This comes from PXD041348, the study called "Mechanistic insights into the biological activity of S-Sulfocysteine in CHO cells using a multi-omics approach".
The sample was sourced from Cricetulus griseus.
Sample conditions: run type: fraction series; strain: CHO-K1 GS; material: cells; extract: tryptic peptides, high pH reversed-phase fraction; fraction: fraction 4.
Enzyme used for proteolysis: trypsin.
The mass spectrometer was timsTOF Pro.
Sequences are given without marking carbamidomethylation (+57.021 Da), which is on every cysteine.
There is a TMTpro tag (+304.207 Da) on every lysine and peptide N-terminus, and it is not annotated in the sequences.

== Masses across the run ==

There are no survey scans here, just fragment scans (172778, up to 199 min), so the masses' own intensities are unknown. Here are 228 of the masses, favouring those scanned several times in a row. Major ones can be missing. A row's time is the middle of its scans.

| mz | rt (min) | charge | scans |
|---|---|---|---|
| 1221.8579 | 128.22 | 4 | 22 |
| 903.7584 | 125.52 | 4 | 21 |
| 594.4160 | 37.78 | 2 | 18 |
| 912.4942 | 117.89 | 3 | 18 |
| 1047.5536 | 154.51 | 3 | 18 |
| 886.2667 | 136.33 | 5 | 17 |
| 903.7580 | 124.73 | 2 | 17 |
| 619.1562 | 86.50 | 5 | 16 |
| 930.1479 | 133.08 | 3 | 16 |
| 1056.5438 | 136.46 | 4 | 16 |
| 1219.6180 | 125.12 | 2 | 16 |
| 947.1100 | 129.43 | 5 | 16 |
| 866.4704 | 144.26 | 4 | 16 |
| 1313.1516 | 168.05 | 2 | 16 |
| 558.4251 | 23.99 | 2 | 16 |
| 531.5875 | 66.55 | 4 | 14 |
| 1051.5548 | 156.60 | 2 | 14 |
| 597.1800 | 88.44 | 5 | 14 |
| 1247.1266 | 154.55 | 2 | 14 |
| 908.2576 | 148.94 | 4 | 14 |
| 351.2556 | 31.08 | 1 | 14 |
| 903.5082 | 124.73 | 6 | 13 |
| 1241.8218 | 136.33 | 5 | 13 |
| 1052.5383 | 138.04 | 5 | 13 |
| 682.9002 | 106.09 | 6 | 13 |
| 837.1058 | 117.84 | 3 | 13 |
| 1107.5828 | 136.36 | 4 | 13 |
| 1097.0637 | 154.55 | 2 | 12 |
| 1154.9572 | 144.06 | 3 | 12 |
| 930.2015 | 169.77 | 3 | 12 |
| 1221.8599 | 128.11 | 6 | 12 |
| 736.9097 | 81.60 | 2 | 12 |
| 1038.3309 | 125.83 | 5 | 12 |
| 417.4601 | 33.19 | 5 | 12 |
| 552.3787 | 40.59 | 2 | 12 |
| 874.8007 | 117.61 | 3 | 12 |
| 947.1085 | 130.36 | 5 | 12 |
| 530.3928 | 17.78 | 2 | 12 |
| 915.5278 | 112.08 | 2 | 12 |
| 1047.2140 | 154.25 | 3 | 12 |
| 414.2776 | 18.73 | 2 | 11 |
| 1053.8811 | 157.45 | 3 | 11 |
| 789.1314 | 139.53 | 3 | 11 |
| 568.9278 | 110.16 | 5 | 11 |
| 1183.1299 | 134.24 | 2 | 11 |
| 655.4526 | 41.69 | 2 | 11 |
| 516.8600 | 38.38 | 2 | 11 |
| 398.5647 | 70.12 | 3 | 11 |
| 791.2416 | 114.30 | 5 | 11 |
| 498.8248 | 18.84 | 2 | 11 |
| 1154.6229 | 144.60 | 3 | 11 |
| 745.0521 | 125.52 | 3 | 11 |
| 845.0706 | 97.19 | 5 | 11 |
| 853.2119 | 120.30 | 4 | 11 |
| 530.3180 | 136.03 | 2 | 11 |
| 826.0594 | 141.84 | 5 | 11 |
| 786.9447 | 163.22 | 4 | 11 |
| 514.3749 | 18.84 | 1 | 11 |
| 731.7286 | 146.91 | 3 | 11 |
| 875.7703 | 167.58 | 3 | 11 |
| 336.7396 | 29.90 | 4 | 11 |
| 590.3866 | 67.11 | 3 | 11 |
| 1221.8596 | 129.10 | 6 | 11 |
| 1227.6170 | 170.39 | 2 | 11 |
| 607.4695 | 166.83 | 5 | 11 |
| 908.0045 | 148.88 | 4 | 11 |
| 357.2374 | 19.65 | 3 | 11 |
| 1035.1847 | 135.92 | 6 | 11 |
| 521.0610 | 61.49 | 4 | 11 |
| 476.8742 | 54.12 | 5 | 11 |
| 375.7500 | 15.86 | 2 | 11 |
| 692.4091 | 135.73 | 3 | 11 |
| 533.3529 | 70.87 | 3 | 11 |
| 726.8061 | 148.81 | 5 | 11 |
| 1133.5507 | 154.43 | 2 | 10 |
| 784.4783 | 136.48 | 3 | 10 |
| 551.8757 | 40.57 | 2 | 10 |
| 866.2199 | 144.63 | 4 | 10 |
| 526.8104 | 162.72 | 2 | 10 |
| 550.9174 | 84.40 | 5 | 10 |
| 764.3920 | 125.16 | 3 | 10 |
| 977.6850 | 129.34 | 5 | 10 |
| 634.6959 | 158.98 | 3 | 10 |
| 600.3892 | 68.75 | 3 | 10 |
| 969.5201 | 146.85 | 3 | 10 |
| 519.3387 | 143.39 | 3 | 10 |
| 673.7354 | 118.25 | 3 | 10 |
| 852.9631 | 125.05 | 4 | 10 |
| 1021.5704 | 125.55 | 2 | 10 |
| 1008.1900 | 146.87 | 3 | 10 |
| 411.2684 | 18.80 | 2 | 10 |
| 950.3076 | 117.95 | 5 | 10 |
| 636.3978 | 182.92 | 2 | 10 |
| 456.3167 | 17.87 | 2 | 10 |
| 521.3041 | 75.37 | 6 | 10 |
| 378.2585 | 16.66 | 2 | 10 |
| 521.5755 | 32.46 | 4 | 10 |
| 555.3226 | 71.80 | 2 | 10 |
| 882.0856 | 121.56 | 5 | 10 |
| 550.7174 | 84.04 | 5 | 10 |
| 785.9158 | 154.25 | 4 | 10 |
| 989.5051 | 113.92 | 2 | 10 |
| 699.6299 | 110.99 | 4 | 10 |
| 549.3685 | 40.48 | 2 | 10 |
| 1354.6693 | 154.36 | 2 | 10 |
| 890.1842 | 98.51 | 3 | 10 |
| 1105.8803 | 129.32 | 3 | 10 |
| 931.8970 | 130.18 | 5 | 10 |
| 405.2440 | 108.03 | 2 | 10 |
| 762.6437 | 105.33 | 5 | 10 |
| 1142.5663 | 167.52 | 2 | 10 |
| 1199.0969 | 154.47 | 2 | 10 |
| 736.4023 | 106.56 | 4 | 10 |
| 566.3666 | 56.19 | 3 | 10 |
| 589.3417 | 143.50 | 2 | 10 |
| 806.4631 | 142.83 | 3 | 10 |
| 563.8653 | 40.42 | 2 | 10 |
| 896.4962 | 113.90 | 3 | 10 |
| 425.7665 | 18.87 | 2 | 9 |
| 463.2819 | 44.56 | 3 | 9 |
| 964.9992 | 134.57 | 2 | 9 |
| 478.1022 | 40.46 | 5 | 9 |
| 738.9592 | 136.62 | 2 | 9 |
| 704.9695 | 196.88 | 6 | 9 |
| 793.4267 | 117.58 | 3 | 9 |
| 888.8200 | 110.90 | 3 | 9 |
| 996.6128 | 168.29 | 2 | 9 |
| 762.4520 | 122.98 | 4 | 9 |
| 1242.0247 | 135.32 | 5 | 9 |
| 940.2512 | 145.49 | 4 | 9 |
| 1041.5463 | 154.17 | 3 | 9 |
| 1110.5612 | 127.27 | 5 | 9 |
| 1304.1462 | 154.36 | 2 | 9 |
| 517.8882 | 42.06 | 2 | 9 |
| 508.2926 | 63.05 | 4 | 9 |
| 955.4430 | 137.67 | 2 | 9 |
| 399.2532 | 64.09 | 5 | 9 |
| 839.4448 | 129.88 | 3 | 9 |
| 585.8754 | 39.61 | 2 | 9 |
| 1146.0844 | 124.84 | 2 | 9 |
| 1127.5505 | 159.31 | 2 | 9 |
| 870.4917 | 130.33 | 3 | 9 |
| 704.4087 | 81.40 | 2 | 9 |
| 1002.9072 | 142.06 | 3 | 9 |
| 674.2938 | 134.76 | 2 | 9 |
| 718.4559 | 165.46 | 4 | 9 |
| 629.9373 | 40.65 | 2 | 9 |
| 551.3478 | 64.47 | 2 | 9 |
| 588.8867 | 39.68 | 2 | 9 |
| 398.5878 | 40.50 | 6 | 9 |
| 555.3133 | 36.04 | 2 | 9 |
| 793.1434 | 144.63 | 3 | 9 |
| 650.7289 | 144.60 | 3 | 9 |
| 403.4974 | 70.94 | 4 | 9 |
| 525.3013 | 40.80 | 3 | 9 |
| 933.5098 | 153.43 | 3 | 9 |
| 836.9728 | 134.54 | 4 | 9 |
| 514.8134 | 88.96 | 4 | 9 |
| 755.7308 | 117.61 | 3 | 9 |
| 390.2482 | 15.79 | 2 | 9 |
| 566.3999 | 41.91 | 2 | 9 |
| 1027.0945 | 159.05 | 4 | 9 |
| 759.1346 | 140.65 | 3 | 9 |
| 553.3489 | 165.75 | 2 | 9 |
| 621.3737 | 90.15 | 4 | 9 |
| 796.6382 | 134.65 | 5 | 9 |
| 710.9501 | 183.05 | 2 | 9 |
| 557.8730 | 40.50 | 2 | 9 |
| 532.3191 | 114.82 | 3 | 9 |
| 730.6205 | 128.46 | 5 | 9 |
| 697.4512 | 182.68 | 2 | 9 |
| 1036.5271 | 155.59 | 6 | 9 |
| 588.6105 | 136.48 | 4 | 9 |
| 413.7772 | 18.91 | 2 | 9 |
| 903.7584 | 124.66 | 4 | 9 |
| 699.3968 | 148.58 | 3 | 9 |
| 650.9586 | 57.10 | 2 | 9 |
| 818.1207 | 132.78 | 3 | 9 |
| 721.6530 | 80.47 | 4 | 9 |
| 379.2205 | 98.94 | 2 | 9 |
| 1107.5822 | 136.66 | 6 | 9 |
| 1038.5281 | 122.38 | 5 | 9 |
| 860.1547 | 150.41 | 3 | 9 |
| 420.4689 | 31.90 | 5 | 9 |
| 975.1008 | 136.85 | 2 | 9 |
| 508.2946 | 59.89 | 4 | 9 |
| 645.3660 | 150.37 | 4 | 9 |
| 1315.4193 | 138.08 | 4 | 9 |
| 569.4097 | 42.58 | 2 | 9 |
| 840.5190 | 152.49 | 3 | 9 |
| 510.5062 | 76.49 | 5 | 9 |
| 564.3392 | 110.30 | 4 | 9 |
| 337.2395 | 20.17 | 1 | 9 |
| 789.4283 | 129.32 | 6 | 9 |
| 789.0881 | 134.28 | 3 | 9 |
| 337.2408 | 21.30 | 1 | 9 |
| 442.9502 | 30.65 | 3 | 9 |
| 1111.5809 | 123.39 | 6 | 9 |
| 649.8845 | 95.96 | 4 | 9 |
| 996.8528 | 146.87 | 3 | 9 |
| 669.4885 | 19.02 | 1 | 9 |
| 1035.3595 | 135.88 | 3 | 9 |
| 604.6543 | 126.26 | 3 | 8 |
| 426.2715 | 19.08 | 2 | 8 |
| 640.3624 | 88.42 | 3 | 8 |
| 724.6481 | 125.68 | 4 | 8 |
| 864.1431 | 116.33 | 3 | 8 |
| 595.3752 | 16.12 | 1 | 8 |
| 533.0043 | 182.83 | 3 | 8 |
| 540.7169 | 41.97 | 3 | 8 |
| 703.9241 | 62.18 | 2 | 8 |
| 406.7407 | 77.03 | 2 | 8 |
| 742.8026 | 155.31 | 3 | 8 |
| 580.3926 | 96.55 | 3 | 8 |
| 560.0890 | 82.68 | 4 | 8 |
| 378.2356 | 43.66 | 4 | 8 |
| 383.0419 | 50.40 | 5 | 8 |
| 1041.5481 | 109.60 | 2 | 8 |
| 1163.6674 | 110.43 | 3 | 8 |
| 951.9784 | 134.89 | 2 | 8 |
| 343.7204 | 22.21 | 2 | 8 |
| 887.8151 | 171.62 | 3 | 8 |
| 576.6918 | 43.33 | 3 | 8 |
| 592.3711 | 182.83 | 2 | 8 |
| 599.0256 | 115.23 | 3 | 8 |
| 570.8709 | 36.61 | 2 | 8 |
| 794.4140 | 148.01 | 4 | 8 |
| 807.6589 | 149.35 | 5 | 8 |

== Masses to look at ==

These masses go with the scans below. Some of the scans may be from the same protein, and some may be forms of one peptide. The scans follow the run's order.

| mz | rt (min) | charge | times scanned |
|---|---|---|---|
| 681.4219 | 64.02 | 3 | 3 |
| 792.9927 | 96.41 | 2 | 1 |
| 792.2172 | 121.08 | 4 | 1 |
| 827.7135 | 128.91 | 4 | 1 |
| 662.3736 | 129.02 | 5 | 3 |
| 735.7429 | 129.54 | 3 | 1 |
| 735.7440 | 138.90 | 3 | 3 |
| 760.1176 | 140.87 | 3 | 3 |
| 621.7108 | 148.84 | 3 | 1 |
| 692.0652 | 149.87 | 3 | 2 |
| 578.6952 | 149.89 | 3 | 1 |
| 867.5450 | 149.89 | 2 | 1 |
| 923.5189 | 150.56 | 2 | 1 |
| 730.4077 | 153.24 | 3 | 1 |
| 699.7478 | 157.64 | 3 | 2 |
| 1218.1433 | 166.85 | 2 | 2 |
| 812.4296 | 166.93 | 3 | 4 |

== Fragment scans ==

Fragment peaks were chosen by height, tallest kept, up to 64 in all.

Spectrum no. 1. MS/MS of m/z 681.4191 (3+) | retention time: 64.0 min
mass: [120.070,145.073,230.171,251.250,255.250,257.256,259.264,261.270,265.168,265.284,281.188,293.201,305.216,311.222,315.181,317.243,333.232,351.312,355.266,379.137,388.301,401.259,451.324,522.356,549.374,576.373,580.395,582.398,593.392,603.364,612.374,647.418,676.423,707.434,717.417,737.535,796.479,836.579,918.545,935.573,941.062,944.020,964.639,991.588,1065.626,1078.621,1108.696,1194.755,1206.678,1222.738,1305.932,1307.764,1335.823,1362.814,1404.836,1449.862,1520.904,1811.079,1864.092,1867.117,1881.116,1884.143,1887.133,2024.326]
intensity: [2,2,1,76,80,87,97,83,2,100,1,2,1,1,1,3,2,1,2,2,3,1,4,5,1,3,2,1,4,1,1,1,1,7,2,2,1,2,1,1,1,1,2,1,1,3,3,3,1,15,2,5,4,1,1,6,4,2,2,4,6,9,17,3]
Proposed peptides:
1. KVQSGNINAAK, probability 0.90
Protein: T-complex protein 1 subunit gamma (Cct3, G3HG83)
What each peak is:
- 1222.738: b6
- 707.434: y4
- 1449.862: b8
- 522.356: y2
- 1335.823: b7
- 451.324: y1
- 1520.904: b9
- 593.392: y3
- 1108.696: b5
- 576.373: y3-NH3
- 1078.621: y8
- 836.579: b2
- 964.639: b3
- 991.588: y7
- 305.216: tag ion
- 1206.678: y9
- 796.479: b10 2+
- 603.364: b6-NH3 2+

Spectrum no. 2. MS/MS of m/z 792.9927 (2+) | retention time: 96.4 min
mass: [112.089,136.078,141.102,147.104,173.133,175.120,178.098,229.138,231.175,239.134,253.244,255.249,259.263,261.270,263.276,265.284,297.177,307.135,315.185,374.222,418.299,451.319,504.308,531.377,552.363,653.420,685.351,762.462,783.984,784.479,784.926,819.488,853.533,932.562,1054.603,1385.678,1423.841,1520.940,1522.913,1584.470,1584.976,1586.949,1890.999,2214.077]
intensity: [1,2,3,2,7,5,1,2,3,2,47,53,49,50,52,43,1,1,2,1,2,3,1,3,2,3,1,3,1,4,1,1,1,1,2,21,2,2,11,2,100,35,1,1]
Proposed peptides:
1. IINSSITTK, probability 0.90
Protein: T-complex protein 1 subunit gamma (Cct3, G3HG83)
What each peak is:
- 1584.976: parent
- 784.479: parent-NH3 2+
- 653.420: y3
- 451.319: y1
- 531.377: b2
- 552.363: y2
- 418.299: b1
- 1054.603: y7
- 783.984: parent-H2O 2+
- 819.488: b5
- 853.533: y5
- 932.562: b6

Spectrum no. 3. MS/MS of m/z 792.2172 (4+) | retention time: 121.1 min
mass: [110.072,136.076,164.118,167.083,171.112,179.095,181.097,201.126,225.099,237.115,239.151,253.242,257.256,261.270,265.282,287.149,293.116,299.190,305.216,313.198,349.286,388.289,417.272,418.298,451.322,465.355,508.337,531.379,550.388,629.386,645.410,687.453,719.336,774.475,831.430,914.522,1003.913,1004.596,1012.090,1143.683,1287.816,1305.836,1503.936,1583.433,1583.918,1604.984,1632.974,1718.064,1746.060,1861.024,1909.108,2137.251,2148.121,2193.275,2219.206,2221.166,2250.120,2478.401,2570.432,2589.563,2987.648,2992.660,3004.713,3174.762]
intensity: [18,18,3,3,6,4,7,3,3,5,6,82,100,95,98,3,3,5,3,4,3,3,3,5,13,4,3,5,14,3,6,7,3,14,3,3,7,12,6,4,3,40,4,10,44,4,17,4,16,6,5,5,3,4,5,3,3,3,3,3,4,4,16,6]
Proposed peptides:
1. IINEVKPTEIYNLGAQSHVK, probability 0.99
Protein: GDP-mannose 4,6 dehydratase (GMDS, Q8K3X3)
What each peak is:
- 1305.836: b6
- 110.072: immonium H
- 136.076: immonium Y
- 1632.974: b9
- 1746.060: b10
- 550.388: y2
- 774.475: b4
- 451.322: y1
- 1583.433: parent 2+
- 687.453: y3
- 1012.090: b12 2+
- 1861.024: y14
- 1909.108: b11
- 418.298: b1
- 531.379: b2
- 2193.275: b14
- 1718.064: a10
- 1604.984: a9
- 1503.936: b8
- 1143.683: y8
- 305.216: tag ion
- 1287.816: b6-H2O

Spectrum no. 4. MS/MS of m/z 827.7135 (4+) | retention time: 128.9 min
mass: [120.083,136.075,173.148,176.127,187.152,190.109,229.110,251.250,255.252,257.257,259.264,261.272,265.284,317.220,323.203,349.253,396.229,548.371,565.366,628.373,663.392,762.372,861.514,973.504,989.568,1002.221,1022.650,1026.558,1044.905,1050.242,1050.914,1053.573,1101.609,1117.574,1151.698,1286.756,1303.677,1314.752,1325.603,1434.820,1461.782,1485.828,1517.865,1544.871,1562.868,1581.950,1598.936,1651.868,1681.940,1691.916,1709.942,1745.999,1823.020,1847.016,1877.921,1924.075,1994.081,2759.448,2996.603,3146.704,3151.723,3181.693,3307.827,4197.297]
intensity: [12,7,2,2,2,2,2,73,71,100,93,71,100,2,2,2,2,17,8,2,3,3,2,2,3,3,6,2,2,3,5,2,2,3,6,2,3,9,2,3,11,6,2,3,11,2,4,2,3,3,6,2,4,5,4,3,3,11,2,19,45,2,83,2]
Proposed peptides:
1. KIGDEYFTFITECKDPK, probability 0.90
Protein: T-complex protein 1 subunit gamma (Cct3, G3HG83)
What each peak is:
- 3307.827: parent
- 548.371: y2
- 120.083: immonium F
- 1562.868: b8
- 1314.752: b6
- 136.075: immonium Y
- 1151.698: b5
- 1709.942: b9
- 1485.828: y7
- 1022.650: b4
- 1847.016: y10
- 1598.936: y8
- 1823.020: b10
- 1994.081: y11
- 663.392: y3
- 1544.871: b8-H2O
- 1691.916: b9-H2O
- 1924.075: b11
- 1681.940: a9
- 323.203: y3-H2O 2+
- 1286.756: a6
- 1745.999: y9
- 628.373: y5 2+

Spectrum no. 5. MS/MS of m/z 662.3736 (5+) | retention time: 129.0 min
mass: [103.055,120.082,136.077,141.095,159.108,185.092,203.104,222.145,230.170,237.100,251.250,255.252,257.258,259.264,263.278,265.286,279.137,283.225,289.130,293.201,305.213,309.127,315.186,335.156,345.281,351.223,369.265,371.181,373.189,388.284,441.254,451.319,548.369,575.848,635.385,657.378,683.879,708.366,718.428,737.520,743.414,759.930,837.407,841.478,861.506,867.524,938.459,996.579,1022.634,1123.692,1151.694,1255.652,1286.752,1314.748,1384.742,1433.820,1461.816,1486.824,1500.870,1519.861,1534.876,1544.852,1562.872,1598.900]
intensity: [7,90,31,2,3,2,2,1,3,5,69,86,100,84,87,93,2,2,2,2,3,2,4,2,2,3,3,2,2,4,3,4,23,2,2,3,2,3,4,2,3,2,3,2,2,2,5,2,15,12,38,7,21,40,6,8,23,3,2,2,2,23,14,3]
Same neutral mass as scan 4, at another charge and at about the same time. The peaks in common include scan 4's b4, b5, b6, b8 and y2.
Proposed peptides:
1. KIGDEYFTFITECKDPK, probability 0.99
Protein: T-complex protein 1 subunit gamma (Cct3, G3HG83)
What each peak is:
- 120.082: immonium F
- 1314.748: b6
- 1151.694: b5
- 136.077: immonium Y
- 548.369: y2
- 1544.852: b8-H2O
- 1461.816: b7
- 1286.752: a6
- 1022.634: b4
- 1562.872: b8
- 1123.692: a5
- 1433.820: a7
- 451.319: y1
- 708.366: CKD internal
- 743.414: y7 2+
- 369.265: b1 2+
- 837.407: ECKD internal
- 305.213: tag ion
- 1598.900: y8
- 1534.876: a8
- 683.879: y6-H2O 2+
- 737.520: b1

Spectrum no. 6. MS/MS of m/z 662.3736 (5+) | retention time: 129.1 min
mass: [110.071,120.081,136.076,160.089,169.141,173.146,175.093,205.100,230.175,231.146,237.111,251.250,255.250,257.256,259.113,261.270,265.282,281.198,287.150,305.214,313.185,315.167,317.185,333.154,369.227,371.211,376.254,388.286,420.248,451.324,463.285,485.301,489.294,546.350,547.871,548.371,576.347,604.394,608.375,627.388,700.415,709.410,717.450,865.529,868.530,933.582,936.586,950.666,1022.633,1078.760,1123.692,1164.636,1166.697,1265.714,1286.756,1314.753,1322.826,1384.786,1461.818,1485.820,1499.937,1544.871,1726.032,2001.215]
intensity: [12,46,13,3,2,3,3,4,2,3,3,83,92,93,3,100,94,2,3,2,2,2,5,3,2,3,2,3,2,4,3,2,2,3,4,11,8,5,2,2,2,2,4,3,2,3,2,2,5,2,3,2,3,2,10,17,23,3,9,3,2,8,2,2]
The same precursor as scan 5 and at about the same time. Shared peaks include that scan's b6, b7, y1 and y2.
Proposed peptides:
1. KIGDEYFTFITECKDPK, probability 0.99
Protein: T-complex protein 1 subunit gamma (Cct3, G3HG83)
What each peak is:
- 120.081: immonium F
- 1314.753: b6
- 136.076: immonium Y
- 548.371: y2
- 1286.756: a6
- 1461.818: b7
- 576.347: b5 2+
- 1544.871: b8-H2O
- 451.324: y1
- 1485.820: y7
- 305.214: tag ion

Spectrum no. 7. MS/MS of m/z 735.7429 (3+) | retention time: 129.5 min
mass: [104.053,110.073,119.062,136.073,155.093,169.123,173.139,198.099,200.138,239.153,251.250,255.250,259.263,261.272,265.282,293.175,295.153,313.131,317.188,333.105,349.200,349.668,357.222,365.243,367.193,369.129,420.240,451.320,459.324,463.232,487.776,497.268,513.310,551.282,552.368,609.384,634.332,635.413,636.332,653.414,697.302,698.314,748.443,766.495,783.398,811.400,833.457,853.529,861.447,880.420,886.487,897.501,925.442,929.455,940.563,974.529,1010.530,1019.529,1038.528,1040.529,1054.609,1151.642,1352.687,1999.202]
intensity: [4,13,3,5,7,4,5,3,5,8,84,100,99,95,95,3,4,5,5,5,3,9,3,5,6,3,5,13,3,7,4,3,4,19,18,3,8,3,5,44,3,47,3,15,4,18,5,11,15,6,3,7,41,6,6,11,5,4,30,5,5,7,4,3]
Compared with scan 2, this peptide measures about 620.24 Da heavier. Shared peaks include that scan's y1, y2, y3, y5 and y7. Moved by the same mass: that scan's b1 to 1038.528 (b6 here).
Proposed peptides:
1. DMM(+15.99)LNIINSSITTK, probability 0.98
Protein: T-complex protein 1 subunit gamma (Cct3, G3HG83)
What each peak is:
- 698.314: b3
- 653.414: y3
- 925.442: b5
- 1038.528: b6
- 551.282: b2
- 552.368: y2
- 811.400: b4
- 861.447: b5-CH4SO
- 766.495: y4
- 451.320: y1
- 853.529: y5
- 974.529: b6-CH4SO
- 940.563: y6
- 420.240: b1
- 1010.530: a6
- 1054.609: y7
- 104.053: immonium M
- 1352.687: b9

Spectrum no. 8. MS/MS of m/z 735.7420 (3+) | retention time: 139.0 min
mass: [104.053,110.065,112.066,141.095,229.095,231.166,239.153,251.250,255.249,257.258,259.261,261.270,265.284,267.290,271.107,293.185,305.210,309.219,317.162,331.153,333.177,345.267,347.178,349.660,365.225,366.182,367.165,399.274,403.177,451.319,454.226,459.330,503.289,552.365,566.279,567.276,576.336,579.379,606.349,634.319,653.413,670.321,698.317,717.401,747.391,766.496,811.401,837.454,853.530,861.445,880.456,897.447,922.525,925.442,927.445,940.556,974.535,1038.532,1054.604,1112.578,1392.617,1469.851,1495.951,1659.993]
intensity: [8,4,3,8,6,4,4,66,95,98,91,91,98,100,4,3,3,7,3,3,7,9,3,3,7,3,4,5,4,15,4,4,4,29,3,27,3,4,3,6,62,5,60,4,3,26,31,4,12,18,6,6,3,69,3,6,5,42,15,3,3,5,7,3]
The same precursor as scan 7, but 10 min later. A modification may sit on another residue here, which would move the fragments between the two sites. Recurring here: that scan's b6, y1, y2, y3, y4, y5, y6 and y7.
Proposed peptides:
1. DM(+15.99)MLNIINSSITTK, probability 0.98
Protein: T-complex protein 1 subunit gamma (Cct3, G3HG83)
What each peak is:
- 925.442: b5
- 653.413: y3
- 698.317: b3
- 1038.532: b6
- 811.401: b4
- 552.365: y2
- 567.276: b2
- 766.496: y4
- 861.445: b5-CH4SO
- 1054.604: y7
- 451.319: y1
- 853.530: y5
- 104.053: immonium M
- 897.447: a5
- 634.319: b3-CH4SO
- 940.556: y6
- 670.321: a3

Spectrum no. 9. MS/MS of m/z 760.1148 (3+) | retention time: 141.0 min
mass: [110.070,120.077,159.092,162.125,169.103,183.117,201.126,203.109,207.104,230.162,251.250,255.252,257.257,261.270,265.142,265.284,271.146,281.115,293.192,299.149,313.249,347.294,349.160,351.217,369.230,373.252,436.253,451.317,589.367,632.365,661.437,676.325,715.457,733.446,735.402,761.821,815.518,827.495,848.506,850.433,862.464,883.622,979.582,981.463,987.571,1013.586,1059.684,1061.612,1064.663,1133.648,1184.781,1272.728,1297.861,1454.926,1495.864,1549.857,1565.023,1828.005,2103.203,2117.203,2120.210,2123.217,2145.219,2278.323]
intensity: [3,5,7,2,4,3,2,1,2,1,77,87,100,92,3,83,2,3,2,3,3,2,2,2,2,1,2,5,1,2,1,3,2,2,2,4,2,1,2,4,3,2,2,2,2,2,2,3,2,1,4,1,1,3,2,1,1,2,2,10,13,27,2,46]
Proposed peptides:
1. MALDDMISTLKK, probability 0.90
Protein: T-complex protein 1 subunit gamma (Cct3, G3HG83)
What each peak is:
- 2278.323: parent
- 451.317: y1
- 850.433: b5
- 1184.781: y5
- 436.253: b1
- 981.463: b6
- 1828.005: b11
- 735.402: b4
- 883.622: y2
- 1297.861: y6

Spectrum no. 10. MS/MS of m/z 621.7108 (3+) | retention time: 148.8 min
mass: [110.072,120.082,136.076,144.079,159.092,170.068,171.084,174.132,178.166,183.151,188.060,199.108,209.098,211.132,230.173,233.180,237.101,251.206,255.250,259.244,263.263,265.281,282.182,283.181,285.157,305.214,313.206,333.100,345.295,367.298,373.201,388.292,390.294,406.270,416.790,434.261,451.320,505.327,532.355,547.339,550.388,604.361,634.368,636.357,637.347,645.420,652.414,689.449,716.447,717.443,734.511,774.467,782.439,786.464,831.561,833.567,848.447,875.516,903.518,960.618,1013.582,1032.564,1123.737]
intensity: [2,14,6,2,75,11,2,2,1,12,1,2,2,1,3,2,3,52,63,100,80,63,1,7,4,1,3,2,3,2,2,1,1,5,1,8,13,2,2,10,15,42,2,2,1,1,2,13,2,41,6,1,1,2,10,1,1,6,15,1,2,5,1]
Proposed peptides:
1. ELGIWEPLAVK, probability 0.99
Protein: T-complex protein 1 subunit gamma (Cct3, G3HG83)
What each peak is:
- 159.092: immonium W
- 604.361: b3
- 717.443: b4
- 550.388: y2
- 903.518: b5
- 451.320: y1
- 689.449: a4
- 547.339: b2
- 831.561: y5
- 434.261: b1
- 734.511: y4
- 1032.564: b6
- 282.182: PLA internal
- 305.214: tag ion
- 960.618: y6

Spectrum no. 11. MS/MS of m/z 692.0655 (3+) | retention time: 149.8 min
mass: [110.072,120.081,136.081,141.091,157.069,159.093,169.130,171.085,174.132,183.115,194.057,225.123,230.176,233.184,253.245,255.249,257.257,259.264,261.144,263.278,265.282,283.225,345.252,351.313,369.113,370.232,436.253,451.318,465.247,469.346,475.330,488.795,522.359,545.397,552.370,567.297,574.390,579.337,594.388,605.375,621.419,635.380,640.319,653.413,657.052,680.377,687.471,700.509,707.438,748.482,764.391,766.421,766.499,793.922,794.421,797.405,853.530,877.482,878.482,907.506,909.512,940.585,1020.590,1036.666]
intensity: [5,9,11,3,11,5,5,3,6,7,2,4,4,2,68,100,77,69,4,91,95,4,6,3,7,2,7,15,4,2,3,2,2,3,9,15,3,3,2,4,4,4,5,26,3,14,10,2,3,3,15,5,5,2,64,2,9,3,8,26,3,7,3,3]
Relative to scan 2, this peptide measures about 489.20 Da heavier. The peaks in common include that scan's y1, y2, y3 and y5. Moved by the same mass: that scan's b1 to 907.506 (b5 here), b2 to 1020.590 (b6 here).
Proposed peptides:
1. MMLNIINSSITTK, probability 0.99
Protein: T-complex protein 1 subunit gamma (Cct3, G3HG83)
What each peak is:
- 794.421: b4
- 653.413: y3
- 907.506: b5
- 451.318: y1
- 567.297: b2
- 680.377: b3
- 853.530: y5
- 552.370: y2
- 436.253: b1
- 766.499: y4
- 766.421: a4
- 748.482: y4-H2O
- 1020.590: b6

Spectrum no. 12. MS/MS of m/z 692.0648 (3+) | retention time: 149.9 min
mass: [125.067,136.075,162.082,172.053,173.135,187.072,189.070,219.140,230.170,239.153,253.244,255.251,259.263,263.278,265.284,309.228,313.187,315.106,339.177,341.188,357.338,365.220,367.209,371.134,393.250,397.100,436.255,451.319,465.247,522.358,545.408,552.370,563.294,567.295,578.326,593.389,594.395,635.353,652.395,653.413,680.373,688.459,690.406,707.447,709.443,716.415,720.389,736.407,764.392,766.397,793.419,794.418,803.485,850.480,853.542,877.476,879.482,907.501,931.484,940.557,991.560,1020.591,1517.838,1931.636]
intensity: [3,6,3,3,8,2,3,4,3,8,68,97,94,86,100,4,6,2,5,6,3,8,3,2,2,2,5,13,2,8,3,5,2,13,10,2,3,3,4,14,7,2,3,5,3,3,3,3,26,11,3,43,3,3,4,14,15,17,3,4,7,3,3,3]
The same precursor as scan 11 and at about the same time. Shared peaks include that scan's b3, b4, b5, b6, y1, y2, y3 and y5.
Proposed peptides:
1. MMLNIINSSITTK, probability 0.99
Protein: T-complex protein 1 subunit gamma (Cct3, G3HG83)
What each peak is:
- 794.418: b4
- 907.501: b5
- 653.413: y3
- 451.319: y1
- 567.295: b2
- 680.373: b3
- 436.255: b1
- 552.370: y2
- 652.395: a3
- 853.542: y5
- 940.557: y6
- 1020.591: b6

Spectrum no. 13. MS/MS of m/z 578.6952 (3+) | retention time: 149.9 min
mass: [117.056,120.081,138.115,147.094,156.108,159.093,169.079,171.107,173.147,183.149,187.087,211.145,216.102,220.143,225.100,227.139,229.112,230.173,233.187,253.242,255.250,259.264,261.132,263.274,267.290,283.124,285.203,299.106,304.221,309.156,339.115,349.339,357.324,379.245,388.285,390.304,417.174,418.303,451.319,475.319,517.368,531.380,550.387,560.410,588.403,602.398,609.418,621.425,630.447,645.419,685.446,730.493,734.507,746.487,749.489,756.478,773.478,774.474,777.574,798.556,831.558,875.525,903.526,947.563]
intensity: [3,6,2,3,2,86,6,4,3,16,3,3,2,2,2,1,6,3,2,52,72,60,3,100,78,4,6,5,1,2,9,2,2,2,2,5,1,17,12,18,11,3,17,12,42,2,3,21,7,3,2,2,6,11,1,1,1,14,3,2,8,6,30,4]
Compared with scan 10, the neutral mass is about 129.05 Da lighter. The peaks in common include that scan's y1, y2, y4 and y5. Moved by the same mass: scan 10's b3 to 475.319 (b2 here), b4 to 588.403 (b3 here), b6 to 903.526 (b5 here).
Proposed peptides:
1. LGIWEPLAVK, probability 0.99
Protein: T-complex protein 1 subunit gamma (Cct3, G3HG83)
What each peak is:
- 159.093: immonium W
- 588.403: b3
- 903.526: b5
- 621.425: y3
- 475.319: b2
- 550.387: y2
- 560.410: a3
- 451.319: y1
- 831.558: y5
- 734.507: y4
- 875.525: a5
- 390.304: a1
- 756.478: b4-H2O

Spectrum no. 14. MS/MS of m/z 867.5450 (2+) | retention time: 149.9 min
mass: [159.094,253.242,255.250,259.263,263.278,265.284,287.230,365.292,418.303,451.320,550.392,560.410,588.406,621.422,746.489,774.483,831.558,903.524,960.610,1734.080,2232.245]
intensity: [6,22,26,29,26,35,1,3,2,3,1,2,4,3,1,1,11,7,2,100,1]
The same neutral mass as scan 13, at another charge and at about the same time. Recurring here: that scan's b3, b5, y1, y2, y3 and y5.
Proposed peptides:
1. LGIWEPLAVK, probability 0.90
Protein: T-complex protein 1 subunit gamma (Cct3, G3HG83)
What each peak is:
- 1734.080: parent
- 831.558: y5
- 903.524: b5
- 159.094: immonium W
- 588.406: b3
- 451.320: y1
- 621.422: y3
- 960.610: y6
- 560.410: a3
- 418.303: b1
- 746.489: a4
- 774.483: b4
- 550.392: y2

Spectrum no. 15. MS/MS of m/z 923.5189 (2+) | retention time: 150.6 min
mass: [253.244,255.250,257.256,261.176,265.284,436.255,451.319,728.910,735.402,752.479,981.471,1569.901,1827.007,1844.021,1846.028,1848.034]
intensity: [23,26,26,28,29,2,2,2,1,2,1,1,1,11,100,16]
Against scan 9, this peptide measures about 432.30 Da lighter. Recurring here: that scan's b1, b4, b6 and y1. Moved by the same mass: that scan's y5 to 752.479 (y4 here).
Proposed peptides:
1. MALDDMISTLK, probability 0.90
Protein: T-complex protein 1 subunit gamma (Cct3, G3HG83)
What each peak is:
- 1846.028: parent
- 752.479: y4
- 451.319: y1
- 436.255: b1
- 735.402: b4
- 981.471: b6

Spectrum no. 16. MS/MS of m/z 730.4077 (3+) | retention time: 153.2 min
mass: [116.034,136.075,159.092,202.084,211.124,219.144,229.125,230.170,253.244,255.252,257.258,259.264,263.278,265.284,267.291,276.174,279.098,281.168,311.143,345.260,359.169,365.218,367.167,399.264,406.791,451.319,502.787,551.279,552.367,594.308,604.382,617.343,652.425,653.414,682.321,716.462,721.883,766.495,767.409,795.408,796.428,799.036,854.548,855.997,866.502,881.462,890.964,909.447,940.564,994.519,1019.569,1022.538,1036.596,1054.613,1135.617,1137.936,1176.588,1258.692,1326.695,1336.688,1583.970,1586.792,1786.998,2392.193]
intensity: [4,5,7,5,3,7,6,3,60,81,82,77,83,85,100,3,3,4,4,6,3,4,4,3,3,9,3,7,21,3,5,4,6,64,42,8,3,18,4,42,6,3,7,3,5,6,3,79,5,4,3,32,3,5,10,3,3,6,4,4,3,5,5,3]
Compared with scan 8, the neutral mass is about 16.00 Da lighter. Shared peaks include that scan's y1, y2, y3, y4, y6 and y7. Moved by the same mass: that scan's b2 to 551.279, b3 to 682.321, b4 to 795.408, b5 to 909.447, b6 to 1022.538.
Proposed peptides:
1. DMMLNIINSSITTK, probability 0.99
Protein: T-complex protein 1 subunit gamma (Cct3, G3HG83)
What each peak is:
- 909.447: b5
- 653.414: y3
- 682.321: b3
- 795.408: b4
- 1022.538: b6
- 552.367: y2
- 766.495: y4
- 1135.617: b7
- 451.319: y1
- 551.279: b2
- 940.564: y6
- 1054.613: y7
- 1336.688: b9
- 767.409: a4
- 1036.596: y7-H2O

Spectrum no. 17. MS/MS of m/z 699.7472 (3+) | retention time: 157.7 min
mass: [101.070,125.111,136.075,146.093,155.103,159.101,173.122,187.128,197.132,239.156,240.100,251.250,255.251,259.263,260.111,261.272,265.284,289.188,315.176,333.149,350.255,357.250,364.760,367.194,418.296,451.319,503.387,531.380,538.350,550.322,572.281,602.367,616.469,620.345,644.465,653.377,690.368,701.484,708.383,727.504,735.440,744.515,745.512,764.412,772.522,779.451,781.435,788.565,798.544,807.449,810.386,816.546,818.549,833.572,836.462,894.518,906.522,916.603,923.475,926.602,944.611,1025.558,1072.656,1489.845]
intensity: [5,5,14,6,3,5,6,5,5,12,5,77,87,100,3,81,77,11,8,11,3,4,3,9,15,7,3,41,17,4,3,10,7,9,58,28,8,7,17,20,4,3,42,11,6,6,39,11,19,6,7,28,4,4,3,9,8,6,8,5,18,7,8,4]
Proposed peptides:
1. LLLTAQQMLQDSK, probability 0.99
Protein: Serine/threonine-protein kinase N1 (I79_008389, G3HD16)
What each peak is:
- 644.465: b3
- 745.512: b4
- 531.380: b2
- 781.435: y4
- 653.377: y3
- 816.546: b5
- 727.504: b4-H2O
- 798.544: b5-H2O
- 944.611: b6
- 538.350: y2
- 418.296: b1
- 764.412: y4-NH3
- 894.518: y5
- 1072.656: b7
- 1025.558: y6
- 451.319: y1
- 616.469: a3
- 926.602: b6-H2O
- 101.070: immonium Q
- 503.387: a2

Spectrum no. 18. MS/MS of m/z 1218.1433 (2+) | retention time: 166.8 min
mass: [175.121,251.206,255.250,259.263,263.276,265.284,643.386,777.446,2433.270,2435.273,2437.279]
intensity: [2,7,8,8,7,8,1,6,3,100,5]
Proposed peptides:
1. MLLDPMGGIVMTNDGNAILR, probability 0.60
Protein: T-complex protein 1 subunit gamma (Cct3, G3HG83), if the peptide is right
What each peak is:
- 2435.273: parent
- 777.446: b4
- 175.121: y1
- 643.386: y6

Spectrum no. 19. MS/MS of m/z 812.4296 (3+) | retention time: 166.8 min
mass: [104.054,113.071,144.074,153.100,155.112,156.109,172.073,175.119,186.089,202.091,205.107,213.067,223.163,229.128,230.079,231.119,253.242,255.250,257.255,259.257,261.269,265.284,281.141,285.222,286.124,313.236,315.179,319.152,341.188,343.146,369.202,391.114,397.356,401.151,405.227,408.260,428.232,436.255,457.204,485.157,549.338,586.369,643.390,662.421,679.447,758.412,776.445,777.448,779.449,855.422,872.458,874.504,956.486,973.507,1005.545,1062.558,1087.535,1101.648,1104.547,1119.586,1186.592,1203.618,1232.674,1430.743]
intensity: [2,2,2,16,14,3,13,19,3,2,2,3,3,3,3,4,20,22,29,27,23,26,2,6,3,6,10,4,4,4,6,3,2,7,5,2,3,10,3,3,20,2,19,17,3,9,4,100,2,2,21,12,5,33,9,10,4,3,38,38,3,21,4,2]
Proposed peptides:
1. MLLDPMGGIVMTNDGNAILR, probability 0.99
Protein: T-complex protein 1 subunit gamma (Cct3, G3HG83)
What each peak is:
- 777.448: b4
- 1104.547: y10
- 1119.586: b8
- 973.507: y9
- 1203.618: y11
- 872.458: y8
- 549.338: b2
- 643.390: y6
- 175.119: y1
- 662.421: b3
- 172.073: GN internal
- 874.504: b5
- 1062.558: b7
- 436.255: b1
- 1005.545: b6
- 758.412: y7
- 401.151: DPMG internal
- 956.486: y9-NH3
- 343.146: PMGG internal
- 1232.674: b9
- 1186.592: y11-NH3
- 186.089: NA internal
- 286.124: PMG internal
- 230.079: ND internal
- 104.054: immonium M
- 1430.743: y14
- 586.369: y5
- 408.260: a1

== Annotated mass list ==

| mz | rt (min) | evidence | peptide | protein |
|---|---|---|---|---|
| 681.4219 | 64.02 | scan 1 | KVQSGNINAAK | Cct3 |
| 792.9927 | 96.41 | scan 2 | IINSSITTK | Cct3 |
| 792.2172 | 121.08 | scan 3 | IINEVKPTEIYNLGAQSHVK | GMDS |
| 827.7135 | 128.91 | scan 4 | KIGDEYFTFITECKDPK | Cct3 |
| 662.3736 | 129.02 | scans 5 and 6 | KIGDEYFTFITECKDPK | Cct3 |
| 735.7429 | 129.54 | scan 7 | DMM(+15.99)LNIINSSITTK | Cct3 |
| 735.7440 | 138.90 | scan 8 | DM(+15.99)MLNIINSSITTK | Cct3 |
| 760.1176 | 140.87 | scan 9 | MALDDMISTLKK | Cct3 |
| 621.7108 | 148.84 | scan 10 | ELGIWEPLAVK | Cct3 |
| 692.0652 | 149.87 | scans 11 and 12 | MMLNIINSSITTK | Cct3 |
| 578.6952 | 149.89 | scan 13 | LGIWEPLAVK | Cct3 |
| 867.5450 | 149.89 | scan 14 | LGIWEPLAVK | Cct3 |
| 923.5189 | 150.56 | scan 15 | MALDDMISTLK | Cct3 |
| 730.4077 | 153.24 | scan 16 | DMMLNIINSSITTK | Cct3 |
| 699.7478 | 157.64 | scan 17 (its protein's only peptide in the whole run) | LLLTAQQMLQDSK | Serine/threonine-protein kinase N1 (G3HD16) (rests on one peptide) |
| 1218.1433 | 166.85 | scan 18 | MLLDPMGGIVMTNDGNAILR (uncertain) | Cct3, if the peptide is right |
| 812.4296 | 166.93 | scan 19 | MLLDPMGGIVMTNDGNAILR | Cct3 |

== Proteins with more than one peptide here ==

- Scans 1, 2, 4, 5, 6, 7, 8, 9, 10, 11, 12, 13, 14, 15, 16 and 19: 10 peptides of T-complex protein 1 subunit gamma (Cct3, G3HG83). These scans cover residues 21-31, 49-68, 128-139, 150-163, 354-370 and 492-502 of its 545 residues. Scan 18 may belong here too.